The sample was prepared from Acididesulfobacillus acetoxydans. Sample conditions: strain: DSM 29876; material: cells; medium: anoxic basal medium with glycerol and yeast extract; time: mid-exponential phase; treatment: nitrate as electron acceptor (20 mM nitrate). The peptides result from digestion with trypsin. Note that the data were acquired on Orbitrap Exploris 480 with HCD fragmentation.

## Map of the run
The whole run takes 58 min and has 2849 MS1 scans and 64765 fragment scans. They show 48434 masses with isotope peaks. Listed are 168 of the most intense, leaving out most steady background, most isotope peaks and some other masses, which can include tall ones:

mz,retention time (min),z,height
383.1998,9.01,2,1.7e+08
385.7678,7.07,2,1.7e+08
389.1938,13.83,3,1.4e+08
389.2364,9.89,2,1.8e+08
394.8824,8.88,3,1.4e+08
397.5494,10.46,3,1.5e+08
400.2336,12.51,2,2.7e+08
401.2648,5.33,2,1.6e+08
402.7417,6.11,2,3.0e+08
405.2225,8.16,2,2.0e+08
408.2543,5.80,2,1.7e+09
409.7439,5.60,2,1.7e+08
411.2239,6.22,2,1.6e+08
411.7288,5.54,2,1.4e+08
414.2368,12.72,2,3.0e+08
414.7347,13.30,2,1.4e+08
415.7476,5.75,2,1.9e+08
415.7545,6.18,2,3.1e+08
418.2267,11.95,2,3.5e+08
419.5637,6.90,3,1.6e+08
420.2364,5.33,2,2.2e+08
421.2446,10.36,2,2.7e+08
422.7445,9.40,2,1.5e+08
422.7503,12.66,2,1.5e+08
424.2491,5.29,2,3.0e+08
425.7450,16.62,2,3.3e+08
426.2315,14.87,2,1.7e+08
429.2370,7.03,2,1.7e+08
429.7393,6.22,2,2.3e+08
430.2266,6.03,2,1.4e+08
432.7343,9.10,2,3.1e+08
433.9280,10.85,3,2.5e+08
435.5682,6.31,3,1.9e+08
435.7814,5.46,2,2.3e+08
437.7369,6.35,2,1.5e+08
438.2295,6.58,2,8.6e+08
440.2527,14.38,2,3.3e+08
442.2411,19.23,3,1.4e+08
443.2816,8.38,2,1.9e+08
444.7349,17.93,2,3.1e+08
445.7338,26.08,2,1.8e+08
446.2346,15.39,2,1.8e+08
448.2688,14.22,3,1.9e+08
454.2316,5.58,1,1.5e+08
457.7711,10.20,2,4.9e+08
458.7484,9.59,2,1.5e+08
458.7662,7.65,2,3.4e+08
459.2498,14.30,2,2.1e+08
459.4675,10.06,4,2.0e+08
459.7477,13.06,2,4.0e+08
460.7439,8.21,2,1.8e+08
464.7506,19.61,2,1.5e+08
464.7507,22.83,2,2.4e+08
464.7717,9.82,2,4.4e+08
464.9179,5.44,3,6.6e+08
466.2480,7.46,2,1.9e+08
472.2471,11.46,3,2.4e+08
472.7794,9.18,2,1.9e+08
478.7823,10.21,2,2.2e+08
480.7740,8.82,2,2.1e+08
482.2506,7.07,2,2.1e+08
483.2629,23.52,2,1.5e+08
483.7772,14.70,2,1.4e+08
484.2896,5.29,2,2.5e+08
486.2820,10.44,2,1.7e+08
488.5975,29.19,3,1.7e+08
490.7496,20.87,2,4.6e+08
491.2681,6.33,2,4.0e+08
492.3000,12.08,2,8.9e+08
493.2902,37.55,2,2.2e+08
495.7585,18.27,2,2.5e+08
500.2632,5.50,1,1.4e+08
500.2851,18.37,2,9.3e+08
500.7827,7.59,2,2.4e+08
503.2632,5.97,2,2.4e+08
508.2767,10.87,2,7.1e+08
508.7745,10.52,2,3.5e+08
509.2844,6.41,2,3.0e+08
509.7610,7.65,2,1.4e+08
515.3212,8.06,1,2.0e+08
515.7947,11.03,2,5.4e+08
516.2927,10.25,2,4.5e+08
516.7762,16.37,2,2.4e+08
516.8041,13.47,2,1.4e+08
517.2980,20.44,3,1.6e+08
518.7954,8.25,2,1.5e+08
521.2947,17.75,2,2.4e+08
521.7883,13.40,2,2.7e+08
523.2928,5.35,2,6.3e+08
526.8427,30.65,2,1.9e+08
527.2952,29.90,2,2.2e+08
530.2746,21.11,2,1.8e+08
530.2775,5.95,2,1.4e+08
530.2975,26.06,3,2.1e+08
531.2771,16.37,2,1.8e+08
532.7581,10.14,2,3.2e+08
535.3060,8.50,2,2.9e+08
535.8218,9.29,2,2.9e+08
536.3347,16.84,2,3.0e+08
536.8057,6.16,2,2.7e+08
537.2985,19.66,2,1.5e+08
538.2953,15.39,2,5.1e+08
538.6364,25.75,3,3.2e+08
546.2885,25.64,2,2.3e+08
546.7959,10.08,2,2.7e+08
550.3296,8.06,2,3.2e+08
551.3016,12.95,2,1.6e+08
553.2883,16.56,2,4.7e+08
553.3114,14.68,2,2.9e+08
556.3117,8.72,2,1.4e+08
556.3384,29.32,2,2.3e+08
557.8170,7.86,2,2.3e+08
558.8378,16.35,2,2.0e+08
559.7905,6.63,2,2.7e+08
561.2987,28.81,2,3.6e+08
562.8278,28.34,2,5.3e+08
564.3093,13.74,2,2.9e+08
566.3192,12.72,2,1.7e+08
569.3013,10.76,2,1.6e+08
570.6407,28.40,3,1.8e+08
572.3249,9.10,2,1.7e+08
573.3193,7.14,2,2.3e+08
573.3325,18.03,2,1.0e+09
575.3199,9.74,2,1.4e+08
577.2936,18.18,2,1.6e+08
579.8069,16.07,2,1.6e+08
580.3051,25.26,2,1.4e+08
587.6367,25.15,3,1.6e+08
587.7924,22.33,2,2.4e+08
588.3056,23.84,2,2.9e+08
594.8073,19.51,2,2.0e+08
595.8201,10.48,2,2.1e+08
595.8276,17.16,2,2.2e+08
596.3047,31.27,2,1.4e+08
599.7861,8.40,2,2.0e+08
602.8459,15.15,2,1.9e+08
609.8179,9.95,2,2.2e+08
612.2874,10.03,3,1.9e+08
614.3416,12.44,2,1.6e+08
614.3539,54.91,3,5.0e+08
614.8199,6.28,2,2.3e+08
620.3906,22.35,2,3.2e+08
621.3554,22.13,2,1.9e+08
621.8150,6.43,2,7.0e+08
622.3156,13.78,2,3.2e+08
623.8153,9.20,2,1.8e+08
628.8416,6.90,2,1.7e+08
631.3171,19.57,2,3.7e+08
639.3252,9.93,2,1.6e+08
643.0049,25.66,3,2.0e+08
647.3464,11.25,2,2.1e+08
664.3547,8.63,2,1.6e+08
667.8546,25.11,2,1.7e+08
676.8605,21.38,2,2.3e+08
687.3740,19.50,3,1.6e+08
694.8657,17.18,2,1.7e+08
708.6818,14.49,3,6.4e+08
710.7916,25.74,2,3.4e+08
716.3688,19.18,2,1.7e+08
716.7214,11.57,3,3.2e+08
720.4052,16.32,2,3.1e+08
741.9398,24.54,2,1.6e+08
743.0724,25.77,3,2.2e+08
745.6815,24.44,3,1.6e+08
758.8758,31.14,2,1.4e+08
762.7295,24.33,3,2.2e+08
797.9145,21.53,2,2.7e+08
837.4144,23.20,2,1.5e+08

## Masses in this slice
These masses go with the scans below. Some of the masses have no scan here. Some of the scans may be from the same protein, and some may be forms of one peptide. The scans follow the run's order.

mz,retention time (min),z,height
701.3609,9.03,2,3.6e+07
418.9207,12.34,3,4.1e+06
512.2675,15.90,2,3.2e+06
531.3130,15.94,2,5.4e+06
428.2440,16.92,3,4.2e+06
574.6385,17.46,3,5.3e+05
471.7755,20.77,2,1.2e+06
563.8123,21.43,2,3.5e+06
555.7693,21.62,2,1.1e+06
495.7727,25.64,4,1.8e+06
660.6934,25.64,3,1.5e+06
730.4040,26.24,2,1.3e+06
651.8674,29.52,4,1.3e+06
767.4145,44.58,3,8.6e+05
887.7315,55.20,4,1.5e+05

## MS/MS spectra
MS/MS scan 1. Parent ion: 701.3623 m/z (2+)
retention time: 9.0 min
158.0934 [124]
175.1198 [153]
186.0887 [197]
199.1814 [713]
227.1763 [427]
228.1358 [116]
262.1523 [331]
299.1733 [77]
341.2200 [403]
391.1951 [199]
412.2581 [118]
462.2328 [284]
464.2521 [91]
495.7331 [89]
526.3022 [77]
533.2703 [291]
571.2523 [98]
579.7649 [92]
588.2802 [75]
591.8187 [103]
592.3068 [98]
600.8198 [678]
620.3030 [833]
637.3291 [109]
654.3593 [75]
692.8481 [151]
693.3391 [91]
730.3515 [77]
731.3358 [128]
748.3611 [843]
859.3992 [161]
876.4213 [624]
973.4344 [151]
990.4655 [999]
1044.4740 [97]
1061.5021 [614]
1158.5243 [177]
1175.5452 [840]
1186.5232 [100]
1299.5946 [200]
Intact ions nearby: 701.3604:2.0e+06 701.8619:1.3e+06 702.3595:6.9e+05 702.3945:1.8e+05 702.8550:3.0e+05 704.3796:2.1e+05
Assignments:
175.1198  y_1 +R
262.1523  y_2 +S
391.1951  y_3 +E
462.2328  y_4 +A
533.2703  y_5 +A
620.3030  y_6 +S
748.3611  y_7 +Q
876.4213  y_8 +Q
990.4655  y_9 +N
495.7331  y_9++
1061.5021  y_10 +A
1175.5452  y_11 +N
588.2802  y_11++
227.1763  b_2 +LL
341.2200  b_3 +N
412.2581  b_4 +A
526.3022  b_5 +N
654.3593  b_6 +Q
158.0934  y_1-NH3
730.3515  y_7-H2O
731.3358  y_7-NH3
859.3992  y_8-NH3
973.4344  y_9-NH3
1044.4740  y_10-NH3
1158.5243  y_11-NH3
579.7649  y_11-NH3++
637.3291  b_6-NH3
199.1814  a_2
692.8481  prec-NH3++
186.0887  internal NA
228.1358  internal LN
299.1733  internal LNA
Interpretation: LLNANQQSAAESR
Conf.: confident

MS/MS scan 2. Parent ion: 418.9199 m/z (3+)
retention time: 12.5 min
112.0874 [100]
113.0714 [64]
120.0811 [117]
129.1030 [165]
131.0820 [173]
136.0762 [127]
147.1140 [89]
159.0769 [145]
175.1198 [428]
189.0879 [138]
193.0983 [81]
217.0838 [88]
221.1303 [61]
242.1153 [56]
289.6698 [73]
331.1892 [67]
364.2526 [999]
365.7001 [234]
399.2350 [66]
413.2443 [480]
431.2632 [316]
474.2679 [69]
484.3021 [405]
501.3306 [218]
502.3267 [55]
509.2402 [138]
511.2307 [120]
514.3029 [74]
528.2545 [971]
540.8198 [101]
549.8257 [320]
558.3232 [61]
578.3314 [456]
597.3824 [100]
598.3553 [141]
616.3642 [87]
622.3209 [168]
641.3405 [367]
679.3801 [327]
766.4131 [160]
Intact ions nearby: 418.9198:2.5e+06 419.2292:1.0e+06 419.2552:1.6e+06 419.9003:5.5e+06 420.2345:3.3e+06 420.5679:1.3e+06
Assignments:
175.1198  y_1 +R
501.3306  y_4 +GLR
364.2526  y_6++ +LI
514.3029  y_9++ +NAD
549.8257  y_10++ +A
528.2545  b_5
641.3405  b_6 +L
540.8198  b_10++
484.3021  y_4-NH3
597.3824  y_5-NH3
511.2307  b_5-NH3
413.2443  prec-NH3+++
112.0874  imm R-NH3
Interpretation: RANADLIGLRR
Conf.: confident
Further peaks fit a co-eluting peptide: ASTFGNLK, charge 2, m/z 419.23; its peaks: y_1 147.1140, b_2 159.0769, y_4 431.2632, y_5 578.3314, y_6 679.3801, y_7 766.4131

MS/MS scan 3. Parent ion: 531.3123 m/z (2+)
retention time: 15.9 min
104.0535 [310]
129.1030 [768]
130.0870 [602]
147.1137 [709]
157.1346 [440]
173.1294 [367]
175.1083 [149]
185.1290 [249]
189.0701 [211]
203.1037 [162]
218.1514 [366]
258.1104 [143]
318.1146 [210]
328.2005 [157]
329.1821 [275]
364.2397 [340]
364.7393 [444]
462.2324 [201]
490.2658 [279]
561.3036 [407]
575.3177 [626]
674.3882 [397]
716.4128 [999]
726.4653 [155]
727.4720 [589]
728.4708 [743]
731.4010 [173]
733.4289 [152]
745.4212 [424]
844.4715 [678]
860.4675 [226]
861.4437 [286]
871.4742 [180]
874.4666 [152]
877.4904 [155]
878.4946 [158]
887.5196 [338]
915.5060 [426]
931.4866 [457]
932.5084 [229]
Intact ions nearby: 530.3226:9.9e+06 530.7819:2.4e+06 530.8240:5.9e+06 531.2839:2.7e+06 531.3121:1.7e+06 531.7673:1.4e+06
Assignments:
147.1137  y_1 +K
218.1514  y_2 +A
877.4904  y_7
185.1290  b_2 +AL
716.4128  b_6
844.4715  b_7 +Q
915.5060  b_8 +A
129.1030  y_1-H2O
130.0870  y_1-NH3
328.2005  y_3-H2O
329.1821  y_3-NH3
860.4675  y_7-NH3
157.1346  a_2
887.5196  a_8
878.4946  y_7 isotope
Interpretation: ALIRFDQAK
Conf.: confident
Further peaks fit a co-eluting peptide: MGEAVLESAR, charge 2, m/z 531.77; its peaks: b_2 189.0701, b_3 318.1146, y_4 462.2324, y_5 575.3177, y_6 674.3882, y_7 745.4212, y_8 874.4666, y_9 931.4866

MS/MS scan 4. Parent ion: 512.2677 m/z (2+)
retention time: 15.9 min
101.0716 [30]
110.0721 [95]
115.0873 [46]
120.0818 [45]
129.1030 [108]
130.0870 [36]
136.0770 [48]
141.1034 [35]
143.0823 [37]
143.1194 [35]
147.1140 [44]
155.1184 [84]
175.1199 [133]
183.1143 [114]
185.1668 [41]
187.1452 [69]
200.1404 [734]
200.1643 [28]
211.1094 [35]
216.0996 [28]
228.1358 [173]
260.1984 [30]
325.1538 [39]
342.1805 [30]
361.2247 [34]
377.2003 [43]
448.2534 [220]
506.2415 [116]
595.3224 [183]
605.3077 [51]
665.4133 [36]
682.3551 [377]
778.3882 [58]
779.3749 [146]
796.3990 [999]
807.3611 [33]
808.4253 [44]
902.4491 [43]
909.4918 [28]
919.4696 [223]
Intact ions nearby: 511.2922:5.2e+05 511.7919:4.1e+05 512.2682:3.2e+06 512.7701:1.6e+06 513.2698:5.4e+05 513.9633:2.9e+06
Assignments:
175.1199  y_1 +R
361.2247  y_3 +SV
448.2534  y_4 +S
595.3224  y_5 +F
682.3551  y_6 +S
796.3990  y_7 +N
909.4918  y_8 +L
228.1358  b_2 +NL
342.1805  b_3 +N
778.3882  y_7-H2O
779.3749  y_7-NH3
211.1094  b_2-NH3
325.1538  b_3-NH3
200.1404  a_2
120.0818  imm F
Interpretation: NLNSFSSVR
Conf.: confident

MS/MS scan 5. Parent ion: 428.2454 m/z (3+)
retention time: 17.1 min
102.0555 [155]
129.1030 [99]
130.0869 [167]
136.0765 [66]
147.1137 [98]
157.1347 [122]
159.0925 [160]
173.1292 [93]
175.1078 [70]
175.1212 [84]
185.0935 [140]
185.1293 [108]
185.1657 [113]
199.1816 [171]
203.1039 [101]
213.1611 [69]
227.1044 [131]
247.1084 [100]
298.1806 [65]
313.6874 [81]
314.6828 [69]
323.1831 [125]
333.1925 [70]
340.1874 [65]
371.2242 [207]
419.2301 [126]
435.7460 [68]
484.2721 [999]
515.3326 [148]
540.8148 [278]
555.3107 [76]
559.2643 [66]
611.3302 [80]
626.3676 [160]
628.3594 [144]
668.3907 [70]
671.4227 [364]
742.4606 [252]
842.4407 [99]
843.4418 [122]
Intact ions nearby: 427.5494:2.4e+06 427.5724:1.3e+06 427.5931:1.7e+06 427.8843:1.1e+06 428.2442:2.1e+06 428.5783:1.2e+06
Assignments:
175.1212  y_1 +R
628.3594  y_5
314.6828  y_5++
371.2242  y_6++ +L
435.7460  y_7++ +E
484.2721  y_8++ +P
323.1831  y_8+++
540.8148  y_9++ +L
203.1039  b_2 +TT
611.3302  y_5-NH3
185.0935  b_2-H2O
298.1806  b_3-H2O
175.1078  a_2
340.1874  internal LPE
102.0555  imm E
Interpretation: TTLPELPAERR
Conf.: confident

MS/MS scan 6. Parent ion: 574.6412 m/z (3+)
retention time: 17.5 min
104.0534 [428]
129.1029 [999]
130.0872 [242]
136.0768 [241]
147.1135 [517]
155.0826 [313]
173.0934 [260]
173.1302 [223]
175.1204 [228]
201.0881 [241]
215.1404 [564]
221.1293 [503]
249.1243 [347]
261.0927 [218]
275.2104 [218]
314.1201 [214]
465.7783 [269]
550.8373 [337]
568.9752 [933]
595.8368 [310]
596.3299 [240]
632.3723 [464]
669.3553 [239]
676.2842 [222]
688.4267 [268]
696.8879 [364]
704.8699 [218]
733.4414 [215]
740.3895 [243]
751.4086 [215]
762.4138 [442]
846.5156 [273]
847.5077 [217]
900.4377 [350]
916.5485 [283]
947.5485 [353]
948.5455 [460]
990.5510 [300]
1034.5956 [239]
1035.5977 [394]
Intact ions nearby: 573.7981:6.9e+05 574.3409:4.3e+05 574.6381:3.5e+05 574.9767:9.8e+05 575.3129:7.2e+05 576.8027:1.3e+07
Assignments:
175.1204  y_1 +R
733.4414  y_6
990.5510  y_8 +EQ
595.8368  y_10++ +TV
669.3553  y_11++ +M(+15.99)
704.8699  y_12++ +A
740.3895  y_13++ +A
215.1404  a_2
104.0534  imm M
136.0768  imm Y
Interpretation: ELAAM(+15.99)TVEQGKYPLR
Conf.: confident

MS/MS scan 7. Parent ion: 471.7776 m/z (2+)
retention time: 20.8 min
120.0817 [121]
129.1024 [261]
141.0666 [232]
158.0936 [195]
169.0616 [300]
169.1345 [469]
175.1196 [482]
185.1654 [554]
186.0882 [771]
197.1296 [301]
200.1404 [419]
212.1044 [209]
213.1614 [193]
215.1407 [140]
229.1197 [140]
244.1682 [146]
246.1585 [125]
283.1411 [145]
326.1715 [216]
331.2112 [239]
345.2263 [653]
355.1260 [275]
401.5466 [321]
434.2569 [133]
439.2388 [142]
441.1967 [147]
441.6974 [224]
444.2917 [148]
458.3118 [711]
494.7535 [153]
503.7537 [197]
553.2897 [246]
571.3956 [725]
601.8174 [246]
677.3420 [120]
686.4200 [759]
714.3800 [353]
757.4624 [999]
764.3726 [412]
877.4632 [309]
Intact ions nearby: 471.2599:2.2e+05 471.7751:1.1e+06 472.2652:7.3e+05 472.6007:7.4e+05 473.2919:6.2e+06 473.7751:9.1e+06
Assignments:
175.1196  y_1 +R
345.2263  y_3 +GL
458.3118  y_4 +I
571.3956  y_5 +L
686.4200  y_6 +D
757.4624  y_7 +A
186.0882  b_2 +AN
169.0616  b_2-NH3
355.1260  b_4-NH3
158.0936  a_2
229.1197  internal DL
Interpretation: ANADLIGLR
Conf.: confident
Further peaks fit a co-eluting peptide: VLPVEISNEMKR, charge 3, m/z 472.26; its peaks: b_2 213.1614, y_3 434.2569, y_5 677.3420, y_6 764.3726, y_7 877.4632

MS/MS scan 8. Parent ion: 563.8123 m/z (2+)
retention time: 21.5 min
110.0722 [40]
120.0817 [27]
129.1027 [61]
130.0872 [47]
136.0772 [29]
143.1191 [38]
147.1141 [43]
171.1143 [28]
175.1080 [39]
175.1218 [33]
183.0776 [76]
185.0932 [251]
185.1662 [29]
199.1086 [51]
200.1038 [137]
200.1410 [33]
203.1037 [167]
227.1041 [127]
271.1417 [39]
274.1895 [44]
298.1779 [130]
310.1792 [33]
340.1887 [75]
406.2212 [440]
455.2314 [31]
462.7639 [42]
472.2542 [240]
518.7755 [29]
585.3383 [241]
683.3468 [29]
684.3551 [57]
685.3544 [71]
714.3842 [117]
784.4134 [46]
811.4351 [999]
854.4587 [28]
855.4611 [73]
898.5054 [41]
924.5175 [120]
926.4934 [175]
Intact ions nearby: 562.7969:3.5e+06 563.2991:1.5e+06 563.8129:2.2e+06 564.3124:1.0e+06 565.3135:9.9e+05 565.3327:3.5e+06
Against scan 5, the neutral mass is about 156.10 Da lighter. Recurring here: that scan's b_2 and y_1. Shifted by that mass, divided by the ion's charge: scan 5's y_5 to 472.2542 (y_4 here), y_8++ to 406.2212 (y_7++ here), y_9++ to 462.7639 (y_8++ here).
Assignments:
175.1218  y_1 +R
472.2542  y_4 +PAE
585.3383  y_5 +L
714.3842  y_6 +E
811.4351  y_7 +P
406.2212  y_7++
924.5175  y_8 +L
462.7639  y_8++
203.1037  b_2 +TT
455.2314  y_4-NH3
185.0932  b_2-H2O
298.1779  b_3-H2O
175.1080  a_2
199.1086  internal PE-CO
227.1041  internal PE
340.1887  internal LPE
Interpretation: TTLPELPAER
Conf.: confident

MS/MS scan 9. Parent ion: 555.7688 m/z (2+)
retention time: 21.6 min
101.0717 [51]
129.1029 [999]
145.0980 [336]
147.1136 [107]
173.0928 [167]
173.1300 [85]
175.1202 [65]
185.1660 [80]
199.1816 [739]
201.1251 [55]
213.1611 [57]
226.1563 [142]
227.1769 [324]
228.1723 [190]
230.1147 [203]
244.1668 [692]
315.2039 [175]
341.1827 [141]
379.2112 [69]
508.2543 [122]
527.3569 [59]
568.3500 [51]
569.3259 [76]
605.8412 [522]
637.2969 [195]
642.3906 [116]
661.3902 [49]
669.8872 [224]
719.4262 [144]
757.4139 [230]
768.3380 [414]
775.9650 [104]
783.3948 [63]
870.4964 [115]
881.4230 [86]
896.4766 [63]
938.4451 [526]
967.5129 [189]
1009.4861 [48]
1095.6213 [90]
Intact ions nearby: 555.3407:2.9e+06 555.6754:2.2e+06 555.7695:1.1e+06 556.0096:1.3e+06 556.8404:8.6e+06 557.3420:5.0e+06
Assignments:
175.1202  y_1 +R
379.2112  y_3 +GF
508.2543  y_4 +E
637.2969  y_5 +E
768.3380  y_6 +M
881.4230  y_7 +L
938.4451  y_8 +G
1009.4861  y_9 +A
173.0928  b_2 +TA
230.1147  b_3 +G
145.0980  a_2
Interpretation: TAGLMEEGFR
Conf.: confident
Further peaks fit a co-eluting peptide: IIVKPDKIDDVLAPK, charge 3, m/z 555.34; its peaks: y_1 147.1136, b_2 227.1769, y_2 244.1668, y_3 315.2039, y_5 527.3569, y_7 757.4139, y_8 870.4964

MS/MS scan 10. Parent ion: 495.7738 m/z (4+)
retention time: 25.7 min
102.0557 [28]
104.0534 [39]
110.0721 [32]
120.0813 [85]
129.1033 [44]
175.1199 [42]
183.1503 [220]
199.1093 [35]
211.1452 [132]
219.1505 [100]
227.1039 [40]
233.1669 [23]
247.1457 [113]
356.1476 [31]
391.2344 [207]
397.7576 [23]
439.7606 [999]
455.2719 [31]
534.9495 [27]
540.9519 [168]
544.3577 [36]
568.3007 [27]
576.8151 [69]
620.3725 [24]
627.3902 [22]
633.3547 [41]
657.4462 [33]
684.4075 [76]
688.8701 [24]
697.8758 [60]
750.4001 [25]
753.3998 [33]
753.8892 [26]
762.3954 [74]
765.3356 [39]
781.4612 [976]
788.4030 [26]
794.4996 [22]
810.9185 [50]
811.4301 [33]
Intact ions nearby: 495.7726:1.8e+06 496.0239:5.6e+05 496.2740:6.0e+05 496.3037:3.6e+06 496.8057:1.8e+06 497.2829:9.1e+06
Assignments:
175.1199  y_1 +R
544.3577  y_4 +QLK
657.4462  y_5 +L
794.4996  y_6 +H
397.7576  y_6++
455.2719  y_7++ +D
576.8151  y_9++ +NE
633.3547  y_10++ +L
697.8758  y_11++ +E
762.3954  y_12++ +E
810.9185  y_13++ +P
540.9519  y_13+++
247.1457  b_2 +VF
568.3007  y_9-NH3++
688.8701  y_11-H2O++
753.3998  y_12-H2O++
753.8892  y_12-NH3++
219.1505  a_2
356.1476  internal PEE
102.0557  imm E
110.0721  imm H
120.0813  imm F
Interpretation: VFIPEELNEDHLQLKR
Conf.: confident

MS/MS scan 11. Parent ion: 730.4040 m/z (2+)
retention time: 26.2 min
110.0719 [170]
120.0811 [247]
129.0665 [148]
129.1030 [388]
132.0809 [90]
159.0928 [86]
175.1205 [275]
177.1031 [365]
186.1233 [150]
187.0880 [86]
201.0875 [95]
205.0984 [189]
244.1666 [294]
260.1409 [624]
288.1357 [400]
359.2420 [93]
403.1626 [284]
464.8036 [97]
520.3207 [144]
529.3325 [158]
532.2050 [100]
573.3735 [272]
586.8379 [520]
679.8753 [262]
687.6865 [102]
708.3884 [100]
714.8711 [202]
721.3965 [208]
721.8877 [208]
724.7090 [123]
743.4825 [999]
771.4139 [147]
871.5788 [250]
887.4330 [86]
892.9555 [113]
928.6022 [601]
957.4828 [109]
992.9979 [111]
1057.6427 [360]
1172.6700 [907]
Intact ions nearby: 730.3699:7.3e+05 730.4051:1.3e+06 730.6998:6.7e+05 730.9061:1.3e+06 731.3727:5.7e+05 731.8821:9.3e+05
Assignments:
175.1205  y_1 +R
359.2420  y_3 +AL
573.3735  y_5 +TL
743.4825  y_7 +GI
871.5788  y_8 +K
928.6022  y_9 +G
464.8036  y_9++
1057.6427  y_10 +E
1172.6700  y_11 +D
586.8379  y_11++
679.8753  y_12++ +W
288.1357  b_2 +TW
403.1626  b_3 +D
532.2050  b_4 +E
887.4330  b_8
520.3207  y_10-H2O++
260.1409  a_2
721.3965  prec-H2O++
721.8877  prec-NH3++
186.1233  internal GK
159.0928  imm W
Interpretation: TWDEGKGITLALR
Conf.: confident

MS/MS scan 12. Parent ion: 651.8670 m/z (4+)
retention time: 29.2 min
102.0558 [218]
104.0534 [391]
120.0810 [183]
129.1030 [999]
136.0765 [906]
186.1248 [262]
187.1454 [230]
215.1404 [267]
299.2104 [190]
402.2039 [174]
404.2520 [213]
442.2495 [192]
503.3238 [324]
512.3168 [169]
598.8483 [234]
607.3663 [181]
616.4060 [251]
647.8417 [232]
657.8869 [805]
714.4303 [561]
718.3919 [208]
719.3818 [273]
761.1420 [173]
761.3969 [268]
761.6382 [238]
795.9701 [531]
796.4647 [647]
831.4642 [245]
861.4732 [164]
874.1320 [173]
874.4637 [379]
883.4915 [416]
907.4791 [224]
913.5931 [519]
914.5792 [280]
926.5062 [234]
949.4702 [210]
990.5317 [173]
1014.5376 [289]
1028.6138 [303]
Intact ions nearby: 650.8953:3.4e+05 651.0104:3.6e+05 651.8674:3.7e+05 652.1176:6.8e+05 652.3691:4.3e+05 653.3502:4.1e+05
Assignments:
404.2520  y_3 +KEK
503.3238  y_4 +V
616.4060  y_5 +I
913.5931  y_8 +PSL
1028.6138  y_9 +D
607.3663  y_11++ +GK
657.8869  y_12++ +T
714.4303  y_13++ +L
795.9701  y_14++ +Y
861.4732  y_15++ +M
990.5317  y_17++ +EE
299.2104  b_3 +IGK
512.3168  b_5 +NV
883.4915  b_8 +LEE
442.2495  b_8++
1014.5376  b_9 +M
129.1030  y_1-H2O
598.8483  y_11-NH3++
186.1248  internal GK
187.1454  internal LT-CO
215.1404  internal LT
102.0558  imm E
104.0534  imm M
136.0765  imm Y
796.4647  y_14++ isotope
Interpretation: IGKNVLEEMYLTGKDPSLIVKEK
Conf.: confident

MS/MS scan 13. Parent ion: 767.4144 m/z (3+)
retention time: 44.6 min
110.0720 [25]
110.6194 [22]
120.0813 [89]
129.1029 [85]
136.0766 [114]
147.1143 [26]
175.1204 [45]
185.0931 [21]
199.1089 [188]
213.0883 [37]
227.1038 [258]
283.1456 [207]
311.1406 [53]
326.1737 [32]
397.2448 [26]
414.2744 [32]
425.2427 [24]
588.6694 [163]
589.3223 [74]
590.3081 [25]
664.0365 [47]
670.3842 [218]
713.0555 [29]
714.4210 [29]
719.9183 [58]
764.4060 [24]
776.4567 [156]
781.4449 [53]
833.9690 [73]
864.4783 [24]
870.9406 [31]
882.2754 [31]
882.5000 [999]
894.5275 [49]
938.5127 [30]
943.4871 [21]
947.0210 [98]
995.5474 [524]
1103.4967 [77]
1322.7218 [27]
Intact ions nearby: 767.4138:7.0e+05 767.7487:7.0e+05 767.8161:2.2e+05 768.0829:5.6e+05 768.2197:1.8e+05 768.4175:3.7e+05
Assignments:
175.1204  y_1 +R
589.3223  y_4 +WVE
670.3842  y_11++
719.9183  y_12++ +V
776.4567  y_13++ +L
833.9690  y_14++ +D
882.5000  y_15++ +P
947.0210  y_16++ +E
995.5474  y_17++ +P
664.0365  y_17+++
713.0555  y_18+++ +F
311.1406  b_2 +YF
1322.7218  y_11-NH3
938.5127  y_16-NH3++
283.1456  a_2
185.0931  internal PD-CO
199.1089  internal PE-CO
213.0883  internal PD
227.1038  internal PE
326.1737  internal PDL
425.2427  internal PDLV
120.0813  imm F
136.0766  imm Y
Interpretation: YFPEPDLVPLVIGRDWVER
Conf.: fairly confident
Further peaks fit a co-eluting peptide: SGGERIDATTDPKGAVANLVEKVFQENIIMVHPAVK, charge 5, m/z 767.61; its peaks: y_1 147.1143, y_4 414.2744, y_7 781.4449, y_8 894.5275, b_11 1103.4967

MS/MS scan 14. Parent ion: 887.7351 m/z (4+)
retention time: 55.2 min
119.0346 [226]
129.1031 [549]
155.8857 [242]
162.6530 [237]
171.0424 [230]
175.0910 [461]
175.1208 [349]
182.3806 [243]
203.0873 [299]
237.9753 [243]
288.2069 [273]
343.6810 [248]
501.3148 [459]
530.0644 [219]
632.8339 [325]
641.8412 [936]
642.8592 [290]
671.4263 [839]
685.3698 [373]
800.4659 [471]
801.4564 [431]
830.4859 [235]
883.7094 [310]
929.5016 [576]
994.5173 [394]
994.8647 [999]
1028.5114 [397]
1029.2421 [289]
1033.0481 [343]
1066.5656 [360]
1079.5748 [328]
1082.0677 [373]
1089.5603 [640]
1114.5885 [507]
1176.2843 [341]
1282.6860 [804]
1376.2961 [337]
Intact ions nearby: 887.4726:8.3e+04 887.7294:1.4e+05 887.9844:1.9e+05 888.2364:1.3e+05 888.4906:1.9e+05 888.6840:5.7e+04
Assignments:
175.1208  y_1 +R
288.2069  y_2 +L
501.3148  y_5 +GGV
671.4263  y_7 +GL
800.4659  y_8 +E
929.5016  y_9 +E
1114.5885  y_11 +GQ
1282.6860  y_13 +PA
641.8412  y_13++
685.3698  y_14++ +S
203.0873  b_2 +AM
632.8339  y_13-H2O++
175.0910  a_2
Interpretation: AMSGELPLLQAAQAVGKELLSASPAGQEEGLGGVLR
Conf.: fairly confident

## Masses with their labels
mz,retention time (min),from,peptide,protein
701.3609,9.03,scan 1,LLNANQQSAAESR,gatB
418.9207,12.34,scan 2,RANADLIGLRR,"Acyl-CoA dehydrogenase member 9, mitochondrial (A0A8S0VX65)"
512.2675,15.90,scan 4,NLNSFSSVR,gatB
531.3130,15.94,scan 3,ALIRFDQAK,gatB
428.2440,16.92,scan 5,TTLPELPAERR,gatB
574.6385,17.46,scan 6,ELAAM(+15.99)TVEQGKYPLR,"Acyl-CoA dehydrogenase member 9, mitochondrial (A0A8S0VX65)"
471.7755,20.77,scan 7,ANADLIGLR,"Acyl-CoA dehydrogenase member 9, mitochondrial (A0A8S0VX65)"
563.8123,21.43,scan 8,TTLPELPAER,gatB
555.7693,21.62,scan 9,TAGLMEEGFR,"Acyl-CoA dehydrogenase member 9, mitochondrial (A0A8S0VX65)"
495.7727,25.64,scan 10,VFIPEELNEDHLQLKR,"Acyl-CoA dehydrogenase member 9, mitochondrial (A0A8S0VX65)"
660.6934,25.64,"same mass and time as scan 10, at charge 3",VFIPEELNEDHLQLKR,"Acyl-CoA dehydrogenase member 9, mitochondrial (A0A8S0VX65)"
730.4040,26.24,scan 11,TWDEGKGITLALR,gatB
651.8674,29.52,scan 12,IGKNVLEEMYLTGKDPSLIVKEK,gatB
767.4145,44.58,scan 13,YFPEPDLVPLVIGRDWVER,gatB
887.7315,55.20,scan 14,AMSGELPLLQAAQAVGKELLSASPAGQEEGLGGVLR,"Acyl-CoA dehydrogenase member 9, mitochondrial (A0A8S0VX65)"

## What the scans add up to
- Scans 1, 3, 4, 5, 8, 11, 12 and 13: 8 peptides of Aspartyl/glutamyl-tRNA(Asn/Gln) amidotransferase subunit B (gatB, A0A8S0WQ50). These scans cover residues 223-231, 257-269, 279-297, 300-310, 339-347, 360-372 and 394-416 of its 482 residues.
- Scans 2, 6, 7, 9, 10 and 14: 6 peptides of Acyl-CoA dehydrogenase member 9, mitochondrial (DEACI_1578, A0A8S0VX65). These scans cover residues 24-39, 324-333, 421-456 and 568-593 of its 593 residues.